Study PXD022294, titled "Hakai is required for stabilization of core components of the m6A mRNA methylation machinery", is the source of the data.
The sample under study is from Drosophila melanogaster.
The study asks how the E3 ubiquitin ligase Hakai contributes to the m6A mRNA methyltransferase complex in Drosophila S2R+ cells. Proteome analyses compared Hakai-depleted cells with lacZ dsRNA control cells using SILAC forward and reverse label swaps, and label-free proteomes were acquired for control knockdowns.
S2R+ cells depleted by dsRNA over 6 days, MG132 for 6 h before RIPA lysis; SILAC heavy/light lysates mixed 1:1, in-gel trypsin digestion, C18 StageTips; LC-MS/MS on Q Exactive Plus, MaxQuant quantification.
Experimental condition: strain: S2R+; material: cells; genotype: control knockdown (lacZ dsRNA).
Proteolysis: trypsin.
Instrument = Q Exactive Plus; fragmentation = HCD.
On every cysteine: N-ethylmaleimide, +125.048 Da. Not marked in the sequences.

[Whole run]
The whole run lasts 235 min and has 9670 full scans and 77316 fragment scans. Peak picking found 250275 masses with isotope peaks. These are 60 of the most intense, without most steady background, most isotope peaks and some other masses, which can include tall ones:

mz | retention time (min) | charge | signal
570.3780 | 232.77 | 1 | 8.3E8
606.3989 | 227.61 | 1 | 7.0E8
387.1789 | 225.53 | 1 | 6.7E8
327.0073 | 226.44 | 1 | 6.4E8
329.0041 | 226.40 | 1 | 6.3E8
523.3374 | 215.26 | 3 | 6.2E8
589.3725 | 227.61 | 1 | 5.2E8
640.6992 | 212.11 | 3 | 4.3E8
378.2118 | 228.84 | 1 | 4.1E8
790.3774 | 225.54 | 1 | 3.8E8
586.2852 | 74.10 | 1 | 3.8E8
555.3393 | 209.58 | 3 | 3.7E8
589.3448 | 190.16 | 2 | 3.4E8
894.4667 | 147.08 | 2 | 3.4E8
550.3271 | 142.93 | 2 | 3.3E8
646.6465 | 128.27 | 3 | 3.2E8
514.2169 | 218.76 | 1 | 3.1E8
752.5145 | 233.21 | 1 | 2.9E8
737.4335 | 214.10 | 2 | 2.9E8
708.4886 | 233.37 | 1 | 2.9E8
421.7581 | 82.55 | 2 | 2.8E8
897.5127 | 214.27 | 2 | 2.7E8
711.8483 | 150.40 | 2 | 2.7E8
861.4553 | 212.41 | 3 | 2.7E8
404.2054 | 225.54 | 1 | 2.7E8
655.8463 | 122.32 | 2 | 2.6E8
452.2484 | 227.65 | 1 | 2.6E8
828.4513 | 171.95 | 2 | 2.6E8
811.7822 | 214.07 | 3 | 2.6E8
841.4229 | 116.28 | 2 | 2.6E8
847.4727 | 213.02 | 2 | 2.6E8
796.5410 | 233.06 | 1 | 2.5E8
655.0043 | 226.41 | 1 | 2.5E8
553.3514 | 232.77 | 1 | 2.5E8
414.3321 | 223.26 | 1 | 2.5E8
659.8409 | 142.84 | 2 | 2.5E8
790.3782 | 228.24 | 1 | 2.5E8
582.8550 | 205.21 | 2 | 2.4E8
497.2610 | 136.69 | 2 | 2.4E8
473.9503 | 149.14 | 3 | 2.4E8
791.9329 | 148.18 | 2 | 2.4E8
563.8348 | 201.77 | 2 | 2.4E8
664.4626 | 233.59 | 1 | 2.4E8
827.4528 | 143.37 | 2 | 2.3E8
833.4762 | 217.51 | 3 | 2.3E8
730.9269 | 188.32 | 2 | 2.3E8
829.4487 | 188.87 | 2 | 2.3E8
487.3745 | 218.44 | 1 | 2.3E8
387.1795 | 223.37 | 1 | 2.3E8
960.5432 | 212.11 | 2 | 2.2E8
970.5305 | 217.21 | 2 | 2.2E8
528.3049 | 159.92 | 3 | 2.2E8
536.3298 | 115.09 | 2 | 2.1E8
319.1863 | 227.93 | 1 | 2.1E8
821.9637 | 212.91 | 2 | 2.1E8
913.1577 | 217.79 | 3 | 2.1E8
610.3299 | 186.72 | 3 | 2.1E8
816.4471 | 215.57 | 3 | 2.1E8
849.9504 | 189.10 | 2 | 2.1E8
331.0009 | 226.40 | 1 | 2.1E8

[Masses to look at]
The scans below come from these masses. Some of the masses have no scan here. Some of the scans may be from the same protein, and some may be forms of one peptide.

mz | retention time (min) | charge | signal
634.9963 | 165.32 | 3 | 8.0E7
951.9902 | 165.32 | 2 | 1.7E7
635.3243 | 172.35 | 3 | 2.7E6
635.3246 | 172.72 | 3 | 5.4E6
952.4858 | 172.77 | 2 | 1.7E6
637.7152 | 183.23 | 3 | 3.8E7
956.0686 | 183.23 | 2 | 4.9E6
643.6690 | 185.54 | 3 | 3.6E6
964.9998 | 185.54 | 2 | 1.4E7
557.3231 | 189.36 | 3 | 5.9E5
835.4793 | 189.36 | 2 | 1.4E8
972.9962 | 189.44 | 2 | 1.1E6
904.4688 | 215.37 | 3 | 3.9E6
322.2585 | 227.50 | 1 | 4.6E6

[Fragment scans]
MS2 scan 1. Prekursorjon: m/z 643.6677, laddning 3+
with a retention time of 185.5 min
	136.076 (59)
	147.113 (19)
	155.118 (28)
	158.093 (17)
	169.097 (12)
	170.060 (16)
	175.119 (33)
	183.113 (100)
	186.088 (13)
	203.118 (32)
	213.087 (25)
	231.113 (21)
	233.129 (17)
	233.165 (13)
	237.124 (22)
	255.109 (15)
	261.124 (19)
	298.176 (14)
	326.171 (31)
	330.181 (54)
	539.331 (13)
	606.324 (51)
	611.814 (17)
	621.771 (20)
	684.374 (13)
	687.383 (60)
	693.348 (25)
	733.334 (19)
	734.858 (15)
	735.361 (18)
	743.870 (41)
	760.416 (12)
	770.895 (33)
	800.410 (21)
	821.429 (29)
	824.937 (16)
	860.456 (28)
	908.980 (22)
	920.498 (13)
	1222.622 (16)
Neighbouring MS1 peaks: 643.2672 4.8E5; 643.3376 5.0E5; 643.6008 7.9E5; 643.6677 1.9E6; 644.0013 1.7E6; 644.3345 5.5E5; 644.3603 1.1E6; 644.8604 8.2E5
First choice: [Delta:H(2)C(2)]-VGFITYNSTVHFYNIK, probability 85%; alternatively something unlisted, probability 15%
Assignments: [(136.076, "Imm-Y"), (147.113, "y1"), (155.118, "a2"), (183.113, "b2"), (330.181, "b3"), (611.814, "y10++"), (684.374, "y5"), (693.348, "y11++"), (735.361, "y12-NH3++"), (743.870, "y12++"), (800.410, "y13++"), (920.498, "y7"), (1222.622, "y10")]

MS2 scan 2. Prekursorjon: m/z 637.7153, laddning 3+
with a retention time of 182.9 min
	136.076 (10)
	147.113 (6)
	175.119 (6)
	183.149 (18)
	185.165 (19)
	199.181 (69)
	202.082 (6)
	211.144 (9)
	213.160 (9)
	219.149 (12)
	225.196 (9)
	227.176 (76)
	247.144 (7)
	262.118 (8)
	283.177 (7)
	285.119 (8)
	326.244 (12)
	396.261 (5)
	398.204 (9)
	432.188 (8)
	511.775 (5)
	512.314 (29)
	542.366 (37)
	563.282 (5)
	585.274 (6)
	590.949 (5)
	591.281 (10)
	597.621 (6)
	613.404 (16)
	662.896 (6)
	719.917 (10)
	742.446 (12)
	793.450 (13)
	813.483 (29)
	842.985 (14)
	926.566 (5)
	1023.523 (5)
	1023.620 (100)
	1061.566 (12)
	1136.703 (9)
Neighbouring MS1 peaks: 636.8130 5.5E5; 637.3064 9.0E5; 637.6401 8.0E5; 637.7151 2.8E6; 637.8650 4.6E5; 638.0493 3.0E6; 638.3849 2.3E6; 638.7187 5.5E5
First choice: LLVFNSTLPIAEAPGKLK, probability 99%
Assignments: [(147.113, "y1"), (183.149, "internal LP-CO"), (185.165, "internal LV-CO"), (199.181, "a2"), (202.082, "internal NS"), (211.144, "internal LP"), (213.160, "internal LV"), (219.149, "internal VF-CO"), (227.176, "b2"), (247.144, "internal VF"), (262.118, "internal FN"), (283.177, "internal PGK"), (326.244, "b3"), (396.261, "internal PGKL"), (512.314, "y10++"), (542.366, "y5"), (613.404, "y6"), (662.896, "y13++"), (719.917, "y14++"), (742.446, "y7"), (793.450, "y15++"), (813.483, "y8"), (842.985, "y16++"), (926.566, "y9"), (1023.620, "y10"), (1136.703, "y11")]

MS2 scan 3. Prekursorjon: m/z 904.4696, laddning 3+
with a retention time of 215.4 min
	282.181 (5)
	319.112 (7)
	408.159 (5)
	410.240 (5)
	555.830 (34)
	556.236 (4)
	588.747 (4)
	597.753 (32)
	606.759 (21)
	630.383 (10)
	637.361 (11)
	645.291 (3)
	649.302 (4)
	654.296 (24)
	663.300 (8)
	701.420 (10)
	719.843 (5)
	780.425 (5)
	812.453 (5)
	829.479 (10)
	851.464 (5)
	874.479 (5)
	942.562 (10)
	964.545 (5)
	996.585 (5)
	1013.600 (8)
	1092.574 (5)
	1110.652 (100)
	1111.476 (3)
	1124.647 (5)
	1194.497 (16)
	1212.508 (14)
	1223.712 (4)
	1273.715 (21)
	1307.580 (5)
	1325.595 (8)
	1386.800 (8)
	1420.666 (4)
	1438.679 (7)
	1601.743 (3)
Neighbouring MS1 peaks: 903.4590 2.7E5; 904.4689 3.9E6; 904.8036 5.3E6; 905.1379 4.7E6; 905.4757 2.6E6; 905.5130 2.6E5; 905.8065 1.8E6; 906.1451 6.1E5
First choice: [Acetyl]-M[Oxidation]FADTKETETILYPAIQAGLEALK, probability 30%; alternatively something unlisted, probability 70%
Assignments: [(282.181, "internal PAI"), (319.112, "b2-H2O"), (408.159, "b3"), (410.240, "internal PAIQ"), (555.830, "y11++"), (556.236, "b9++"), (597.753, "b10-H2O++"), (606.759, "b10++"), (630.383, "y6"), (637.361, "y12++"), (654.296, "b11-H2O++"), (663.300, "b11++"), (701.420, "y7"), (719.843, "b12++"), (812.453, "y8-NH3"), (829.479, "y8"), (942.562, "y9"), (1013.600, "y10"), (1110.652, "y11"), (1194.497, "b10-H2O"), (1212.508, "b10"), (1273.715, "y12"), (1307.580, "b11-H2O"), (1325.595, "b11"), (1386.800, "y13"), (1420.666, "b12-H2O"), (1438.679, "b12"), (1601.743, "b13")]

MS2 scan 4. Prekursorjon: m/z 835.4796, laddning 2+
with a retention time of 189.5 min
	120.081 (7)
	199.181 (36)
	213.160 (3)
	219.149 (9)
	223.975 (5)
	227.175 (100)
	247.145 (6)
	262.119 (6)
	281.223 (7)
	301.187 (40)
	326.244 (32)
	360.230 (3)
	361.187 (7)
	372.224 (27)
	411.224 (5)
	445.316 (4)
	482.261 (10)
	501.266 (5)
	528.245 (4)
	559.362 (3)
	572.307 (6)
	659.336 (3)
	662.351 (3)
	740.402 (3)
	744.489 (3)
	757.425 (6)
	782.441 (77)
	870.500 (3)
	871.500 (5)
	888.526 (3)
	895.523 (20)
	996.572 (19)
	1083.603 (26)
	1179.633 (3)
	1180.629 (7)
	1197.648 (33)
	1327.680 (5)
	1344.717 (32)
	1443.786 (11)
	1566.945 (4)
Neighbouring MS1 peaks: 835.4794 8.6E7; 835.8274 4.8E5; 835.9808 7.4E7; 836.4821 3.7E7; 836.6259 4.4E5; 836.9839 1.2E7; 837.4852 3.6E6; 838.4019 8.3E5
Against scan 2, this peptide measures about 241.18 Da lighter. Recurring here: scan 2's b2 and b3. Shifted by that mass: scan 2's y5 to 301.187 (y3 here), y6 to 372.224 (y4 here), y7 to 501.266 (y5 here), y8 to 572.307 (y6 here), y10 to 782.441 (y8 here).
First choice: LLVFNSTLPIAEAPGK, probability 99%
Assignments: [(120.081, "Imm-F"), (199.181, "a2"), (213.160, "internal LV"), (219.149, "internal VF-CO"), (227.175, "b2"), (247.145, "internal VF"), (262.119, "internal FN"), (301.187, "y3"), (326.244, "b3"), (360.230, "internal LVF"), (361.187, "internal VFN"), (372.224, "y4"), (411.224, "internal PIAE"), (482.261, "internal PIAEA"), (501.266, "y5"), (572.307, "y6"), (757.425, "b7-H2O"), (782.441, "y8"), (870.500, "b8-H2O"), (871.500, "b8-NH3"), (888.526, "b8"), (895.523, "y9"), (996.572, "y10"), (1083.603, "y11"), (1179.633, "y12-H2O"), (1180.629, "y12-NH3"), (1197.648, "y12"), (1327.680, "y13-NH3"), (1344.717, "y13"), (1443.786, "y14")]

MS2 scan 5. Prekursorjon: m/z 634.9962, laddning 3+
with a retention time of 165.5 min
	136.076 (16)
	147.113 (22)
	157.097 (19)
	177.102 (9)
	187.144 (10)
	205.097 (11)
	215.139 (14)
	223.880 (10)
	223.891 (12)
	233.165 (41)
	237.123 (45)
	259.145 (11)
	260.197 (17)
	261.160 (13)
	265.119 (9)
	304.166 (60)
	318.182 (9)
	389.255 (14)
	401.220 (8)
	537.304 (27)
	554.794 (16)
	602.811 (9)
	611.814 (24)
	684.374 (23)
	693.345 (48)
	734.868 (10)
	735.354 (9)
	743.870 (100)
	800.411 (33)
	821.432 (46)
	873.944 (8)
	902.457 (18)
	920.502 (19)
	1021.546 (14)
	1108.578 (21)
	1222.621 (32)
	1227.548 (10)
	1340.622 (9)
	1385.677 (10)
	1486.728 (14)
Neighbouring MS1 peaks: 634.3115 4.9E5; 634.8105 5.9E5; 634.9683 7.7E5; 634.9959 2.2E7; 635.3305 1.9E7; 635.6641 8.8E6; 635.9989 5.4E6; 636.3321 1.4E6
Compared with scan 1, the neutral mass is about 26.01 Da lighter. The peaks in common include scan 1's y1, y5, y7, y10, y10++, y11++, y12++ and y13++. Shifted by that mass: that scan's b2 to 157.097, b3 to 304.166.
First choice: VGFITYNSTVHFYNIK, probability 99%
Assignments: [(136.076, "Imm-Y"), (147.113, "y1"), (157.097, "b2"), (177.102, "internal GF-CO"), (187.144, "internal IT-CO"), (205.097, "internal GF"), (215.139, "internal IT"), (233.165, "internal FI-CO"), (237.123, "internal TY-CO"), (260.197, "y2"), (261.160, "internal FI"), (265.119, "internal TY"), (304.166, "b3"), (318.182, "internal GFI"), (537.304, "y4"), (554.794, "y9++"), (602.811, "y10-H2O++"), (611.814, "y10++"), (684.374, "y5"), (693.345, "y11++"), (734.868, "y12-H2O++"), (735.354, "y12-NH3++"), (743.870, "y12++"), (800.411, "y13++"), (821.432, "y6"), (873.944, "y14++"), (902.457, "y15++"), (920.502, "y7"), (1021.546, "y8"), (1108.578, "y9"), (1222.621, "y10"), (1385.677, "y11"), (1486.728, "y12")]

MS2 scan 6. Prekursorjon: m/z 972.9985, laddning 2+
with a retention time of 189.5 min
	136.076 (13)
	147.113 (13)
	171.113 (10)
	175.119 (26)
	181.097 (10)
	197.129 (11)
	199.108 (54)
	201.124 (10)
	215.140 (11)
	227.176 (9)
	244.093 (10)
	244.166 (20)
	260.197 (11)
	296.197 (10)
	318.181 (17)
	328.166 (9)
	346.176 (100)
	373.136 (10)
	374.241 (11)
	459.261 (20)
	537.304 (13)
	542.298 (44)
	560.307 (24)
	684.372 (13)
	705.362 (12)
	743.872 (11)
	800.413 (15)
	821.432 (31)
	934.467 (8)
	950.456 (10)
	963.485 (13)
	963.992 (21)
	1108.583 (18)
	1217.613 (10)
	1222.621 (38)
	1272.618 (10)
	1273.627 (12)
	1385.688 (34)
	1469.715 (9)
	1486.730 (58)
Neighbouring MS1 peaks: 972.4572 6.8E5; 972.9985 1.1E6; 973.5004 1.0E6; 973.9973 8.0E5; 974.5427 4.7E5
Compared with scan 5, this peptide measures about 42.02 Da heavier. The peaks in common include scan 5's y5, y6, y9, y10, y11, y12, y12++ and y13++. Shifted by that mass: scan 5's b2 to 199.108, b3 to 346.176.
First choice: [Acetyl]-VGFITYNSTVHFYNIK, probability 90%
Assignments: [(136.076, "Imm-Y"), (147.113, "y1"), (171.113, "a2"), (181.097, "b2-H2O"), (197.129, "internal IT-H2O"), (199.108, "b2"), (201.124, "internal TV"), (215.140, "internal IT"), (260.197, "y2"), (318.181, "a3"), (328.166, "b3-H2O"), (346.176, "b3"), (374.241, "y3"), (459.261, "b4"), (537.304, "y4"), (542.298, "b5-H2O"), (560.307, "b5"), (684.372, "y5"), (705.362, "b6-H2O"), (743.872, "y12++"), (800.413, "y13++"), (821.432, "y6"), (963.992, "parent-H2O++"), (1108.583, "y9"), (1222.621, "y10"), (1385.688, "y11"), (1469.715, "y12-NH3"), (1486.730, "y12")]

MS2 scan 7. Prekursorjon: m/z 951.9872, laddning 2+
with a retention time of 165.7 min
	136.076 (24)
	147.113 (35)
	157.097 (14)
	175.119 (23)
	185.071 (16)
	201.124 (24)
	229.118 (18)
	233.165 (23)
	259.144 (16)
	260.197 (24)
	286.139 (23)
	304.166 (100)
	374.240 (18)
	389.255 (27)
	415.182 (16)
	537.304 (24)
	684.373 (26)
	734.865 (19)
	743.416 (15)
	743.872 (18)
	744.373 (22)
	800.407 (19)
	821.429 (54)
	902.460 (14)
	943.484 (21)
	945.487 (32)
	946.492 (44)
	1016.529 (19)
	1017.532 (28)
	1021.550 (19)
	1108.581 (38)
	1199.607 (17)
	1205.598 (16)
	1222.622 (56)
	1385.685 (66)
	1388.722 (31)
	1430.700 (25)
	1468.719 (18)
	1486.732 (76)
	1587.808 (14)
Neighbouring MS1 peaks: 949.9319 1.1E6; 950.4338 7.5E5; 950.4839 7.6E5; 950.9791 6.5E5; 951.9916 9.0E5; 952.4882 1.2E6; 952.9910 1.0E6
Same neutral mass as scan 5, in a different charge state and at about the same time. The peaks in common include that scan's y8, y9, y10, y11, y12, y12++, y13++ and y15++.
First choice: VGFITYNSTVHFYNIK, probability 99%
Assignments: [(136.076, "Imm-Y"), (147.113, "y1"), (157.097, "b2"), (201.124, "internal TV"), (260.197, "y2"), (304.166, "b3"), (374.240, "y3"), (537.304, "y4"), (684.373, "y5"), (734.865, "y12-H2O++"), (743.872, "y12++"), (744.373, "y12++ isotope"), (800.407, "y13++"), (821.429, "y6"), (902.460, "y15++"), (943.484, "parent-NH3++"), (1021.550, "y8"), (1108.581, "y9"), (1205.598, "y10-NH3"), (1222.622, "y10"), (1385.685, "y11"), (1468.719, "y12-H2O"), (1486.732, "y12")]

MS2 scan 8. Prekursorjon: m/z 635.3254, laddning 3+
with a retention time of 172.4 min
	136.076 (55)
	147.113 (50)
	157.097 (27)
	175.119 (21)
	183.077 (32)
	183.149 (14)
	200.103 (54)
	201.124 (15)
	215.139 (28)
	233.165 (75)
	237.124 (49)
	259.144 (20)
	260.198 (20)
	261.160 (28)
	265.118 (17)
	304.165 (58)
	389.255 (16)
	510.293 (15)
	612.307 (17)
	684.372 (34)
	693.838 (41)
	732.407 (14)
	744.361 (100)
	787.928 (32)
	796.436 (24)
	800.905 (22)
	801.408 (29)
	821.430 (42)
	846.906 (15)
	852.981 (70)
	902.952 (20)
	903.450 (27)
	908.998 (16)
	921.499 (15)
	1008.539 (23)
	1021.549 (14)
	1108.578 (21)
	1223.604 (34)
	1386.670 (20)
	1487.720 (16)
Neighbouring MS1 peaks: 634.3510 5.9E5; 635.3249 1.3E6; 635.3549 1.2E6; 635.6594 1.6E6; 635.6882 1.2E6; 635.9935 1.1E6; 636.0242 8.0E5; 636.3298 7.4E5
Relative to scan 5, the neutral mass is about 0.99 Da heavier. Recurring here: that scan's b2, b3, y1, y2, y5, y6, y8 and y9. Moved by the same mass, divided by the ion's charge: scan 5's y10 to 1223.604, y10++ to 612.307, y11 to 1386.670, y11++ to 693.838, y12 to 1487.720.
First choice: VGFITYN[Deamidated]STVHFYNIK, probability 99%
Assignments: [(136.076, "Imm-Y"), (147.113, "y1"), (157.097, "b2"), (201.124, "internal TV"), (215.139, "internal IT"), (233.165, "internal FI-CO"), (237.124, "internal TY-CO"), (260.198, "y2"), (261.160, "internal FI"), (265.118, "internal TY"), (304.165, "b3"), (612.307, "y10++"), (684.372, "y5"), (693.838, "y11++"), (744.361, "y12++"), (800.905, "y13++"), (801.408, "y13++ isotope"), (821.430, "y6"), (902.952, "y15++"), (903.450, "y15++ isotope"), (1021.549, "y8"), (1108.578, "y9"), (1223.604, "y10"), (1386.670, "y11"), (1487.720, "y12")]

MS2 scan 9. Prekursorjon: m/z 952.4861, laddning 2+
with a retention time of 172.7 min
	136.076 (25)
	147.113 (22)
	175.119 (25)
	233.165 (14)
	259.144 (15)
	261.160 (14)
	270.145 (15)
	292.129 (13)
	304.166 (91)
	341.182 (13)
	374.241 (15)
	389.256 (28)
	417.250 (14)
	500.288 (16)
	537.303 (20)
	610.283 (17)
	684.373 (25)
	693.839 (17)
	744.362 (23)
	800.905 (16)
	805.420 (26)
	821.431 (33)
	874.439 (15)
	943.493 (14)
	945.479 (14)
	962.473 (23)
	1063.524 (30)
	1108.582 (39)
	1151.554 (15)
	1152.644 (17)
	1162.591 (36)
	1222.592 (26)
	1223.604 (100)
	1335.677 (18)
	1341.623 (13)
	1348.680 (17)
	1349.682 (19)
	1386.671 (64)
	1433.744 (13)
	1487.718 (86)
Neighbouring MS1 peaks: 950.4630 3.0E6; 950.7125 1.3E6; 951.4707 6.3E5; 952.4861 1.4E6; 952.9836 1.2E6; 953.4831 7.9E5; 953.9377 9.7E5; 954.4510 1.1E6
Same neutral mass as scan 8, at another charge and at about the same time. Recurring here: scan 8's y6, y9, y10, y11, y11++, y12, y12++ and y13++.
First choice: VGFITYN[Deamidated]STVHFYNIK, probability 99%
Assignments: [(136.076, "Imm-Y"), (147.113, "y1"), (233.165, "internal FI-CO"), (261.160, "internal FI"), (304.166, "b3"), (374.241, "y3"), (389.256, "a4"), (417.250, "b4"), (500.288, "b5-H2O"), (537.303, "y4"), (684.373, "y5"), (693.839, "y11++"), (744.362, "y12++"), (800.905, "y13++"), (821.431, "y6"), (874.439, "y14++"), (1108.582, "y9"), (1223.604, "y10"), (1386.671, "y11"), (1487.718, "y12")]

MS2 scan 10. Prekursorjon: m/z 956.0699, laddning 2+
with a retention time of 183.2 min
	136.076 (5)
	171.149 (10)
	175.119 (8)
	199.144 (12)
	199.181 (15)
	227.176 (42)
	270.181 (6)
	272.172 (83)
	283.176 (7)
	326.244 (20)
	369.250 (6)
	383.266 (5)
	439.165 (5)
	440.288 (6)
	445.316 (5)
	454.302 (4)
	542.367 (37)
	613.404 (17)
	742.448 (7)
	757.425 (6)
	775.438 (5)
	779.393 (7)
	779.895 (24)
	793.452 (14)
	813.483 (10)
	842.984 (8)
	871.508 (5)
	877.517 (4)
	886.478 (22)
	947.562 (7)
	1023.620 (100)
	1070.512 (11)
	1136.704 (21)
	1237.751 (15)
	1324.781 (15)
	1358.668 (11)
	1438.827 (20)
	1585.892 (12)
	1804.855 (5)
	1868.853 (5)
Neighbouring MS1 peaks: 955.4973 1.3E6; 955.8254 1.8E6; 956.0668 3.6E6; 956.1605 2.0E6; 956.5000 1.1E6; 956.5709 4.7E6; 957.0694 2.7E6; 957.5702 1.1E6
The same neutral mass as scan 2, in a different charge state and at about the same time. The peaks in common include scan 2's y5, y6, y7, y8, y10, y11, y15++ and y16++.
First choice: LLVFNSTLPIAEAPGKLK, probability 99%
Assignments: [(199.181, "a2"), (227.176, "b2"), (283.176, "internal PGK"), (326.244, "b3"), (445.316, "y4"), (542.367, "y5"), (613.404, "y6"), (742.448, "y7"), (757.425, "b7-H2O"), (775.438, "b7"), (793.452, "y15++"), (813.483, "y8"), (842.984, "y16++"), (947.562, "parent-NH3++"), (1023.620, "y10"), (1136.704, "y11"), (1237.751, "y12"), (1324.781, "y13"), (1438.827, "y14"), (1585.892, "y15")]

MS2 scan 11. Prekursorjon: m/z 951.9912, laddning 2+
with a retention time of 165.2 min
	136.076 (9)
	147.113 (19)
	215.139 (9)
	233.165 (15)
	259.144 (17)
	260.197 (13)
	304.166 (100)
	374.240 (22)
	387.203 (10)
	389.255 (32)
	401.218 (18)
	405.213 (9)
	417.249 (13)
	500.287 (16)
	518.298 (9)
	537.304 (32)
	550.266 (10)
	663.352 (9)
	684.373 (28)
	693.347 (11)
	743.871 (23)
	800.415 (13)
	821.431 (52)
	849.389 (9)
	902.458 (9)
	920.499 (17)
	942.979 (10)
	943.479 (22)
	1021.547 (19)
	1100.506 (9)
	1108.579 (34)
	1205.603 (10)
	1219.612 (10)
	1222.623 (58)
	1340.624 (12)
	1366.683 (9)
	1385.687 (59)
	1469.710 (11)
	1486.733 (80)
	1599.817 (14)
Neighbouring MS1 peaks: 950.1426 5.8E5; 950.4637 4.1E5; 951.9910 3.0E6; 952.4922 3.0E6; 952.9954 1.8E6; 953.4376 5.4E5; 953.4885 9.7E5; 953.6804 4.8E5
Same neutral mass as scan 5, in a different charge state and at about the same time. Recurring here: scan 5's y9, y10, y11, y11++, y12, y12++, y13++ and y15++.
First choice: VGFITYNSTVHFYNIK, probability 99%
Assignments: [(136.076, "Imm-Y"), (147.113, "y1"), (215.139, "internal IT"), (260.197, "y2"), (304.166, "b3"), (374.240, "y3"), (389.255, "a4"), (417.249, "b4"), (500.287, "b5-H2O"), (518.298, "b5"), (537.304, "y4"), (663.352, "b6-H2O"), (684.373, "y5"), (693.347, "y11++"), (743.871, "y12++"), (800.415, "y13++"), (821.431, "y6"), (902.458, "y15++"), (920.499, "y7"), (942.979, "parent-H2O++"), (943.479, "parent-NH3++"), (1021.547, "y8"), (1108.579, "y9"), (1205.603, "y10-NH3"), (1219.612, "b11"), (1222.623, "y10"), (1366.683, "b12"), (1385.687, "y11"), (1469.710, "y12-NH3"), (1486.733, "y12"), (1599.817, "y13")]

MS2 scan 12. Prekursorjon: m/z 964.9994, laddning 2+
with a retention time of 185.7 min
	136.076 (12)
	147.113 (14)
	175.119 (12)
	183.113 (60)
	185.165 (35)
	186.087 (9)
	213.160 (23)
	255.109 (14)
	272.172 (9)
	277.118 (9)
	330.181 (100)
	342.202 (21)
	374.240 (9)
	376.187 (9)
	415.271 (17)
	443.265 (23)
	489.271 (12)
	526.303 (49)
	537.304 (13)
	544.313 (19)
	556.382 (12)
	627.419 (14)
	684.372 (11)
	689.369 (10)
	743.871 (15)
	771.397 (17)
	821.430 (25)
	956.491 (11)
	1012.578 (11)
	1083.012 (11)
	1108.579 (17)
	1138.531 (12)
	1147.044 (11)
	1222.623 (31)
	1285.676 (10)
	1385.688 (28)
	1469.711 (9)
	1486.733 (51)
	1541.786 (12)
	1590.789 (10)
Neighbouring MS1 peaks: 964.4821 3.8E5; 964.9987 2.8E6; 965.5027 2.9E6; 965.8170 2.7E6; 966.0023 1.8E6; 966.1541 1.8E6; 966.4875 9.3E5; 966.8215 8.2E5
The same neutral mass as scan 1, in a different charge state and at about the same time. The peaks in common include scan 1's b2, b3, y1, y5, y10 and y12++.
First choice: [Delta:H(2)C(2)]-VGFITYNSTVHFYNIK, probability 90%
Assignments: [(136.076, "Imm-Y"), (147.113, "y1"), (183.113, "b2"), (330.181, "b3"), (374.240, "y3"), (415.271, "a4"), (443.265, "b4"), (526.303, "b5-H2O"), (537.304, "y4"), (544.313, "b5"), (684.372, "y5"), (689.369, "b6-H2O"), (743.871, "y12++"), (956.491, "parent-NH3++"), (1222.623, "y10"), (1385.688, "y11"), (1469.711, "y12-NH3"), (1486.733, "y12")]

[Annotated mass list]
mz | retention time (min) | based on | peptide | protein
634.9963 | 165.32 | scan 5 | VGFITYNSTVHFYNIK | Sec24CD
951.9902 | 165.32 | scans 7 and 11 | VGFITYNSTVHFYNIK | Sec24CD
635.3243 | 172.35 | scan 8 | VGFITYN[Deamidated]STVHFYNIK | Sec24CD
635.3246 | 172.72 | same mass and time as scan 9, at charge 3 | VGFITYN[Deamidated]STVHFYNIK | Sec24CD
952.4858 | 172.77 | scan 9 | VGFITYN[Deamidated]STVHFYNIK | Sec24CD
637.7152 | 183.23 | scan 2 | LLVFNSTLPIAEAPGKLK | Sec24CD
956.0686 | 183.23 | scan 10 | LLVFNSTLPIAEAPGKLK | Sec24CD
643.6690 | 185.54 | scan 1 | [Delta:H(2)C(2)]-VGFITYNSTVHFYNIK | Sec24CD
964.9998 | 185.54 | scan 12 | [Delta:H(2)C(2)]-VGFITYNSTVHFYNIK | Sec24CD
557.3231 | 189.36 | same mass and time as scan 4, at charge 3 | LLVFNSTLPIAEAPGK | Sec24CD
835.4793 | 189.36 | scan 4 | LLVFNSTLPIAEAPGK | Sec24CD
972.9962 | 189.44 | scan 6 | [Acetyl]-VGFITYNSTVHFYNIK | Sec24CD
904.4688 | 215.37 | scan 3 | [Acetyl]-M[Oxidation]FADTKETETILYPAIQAGLEALK (only a guess) | Sec24CD, if the peptide is right
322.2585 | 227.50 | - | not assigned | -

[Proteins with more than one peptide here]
- Scans 1, 2, 4, 5, 6, 7, 8, 9, 10, 11 and 12: 3 peptides of Secretory 24CD, isoform C (Sec24CD, M9PC99). These scans cover residues 647-662 and 739-756 of its 1231 residues. Scan 3 may belong here too.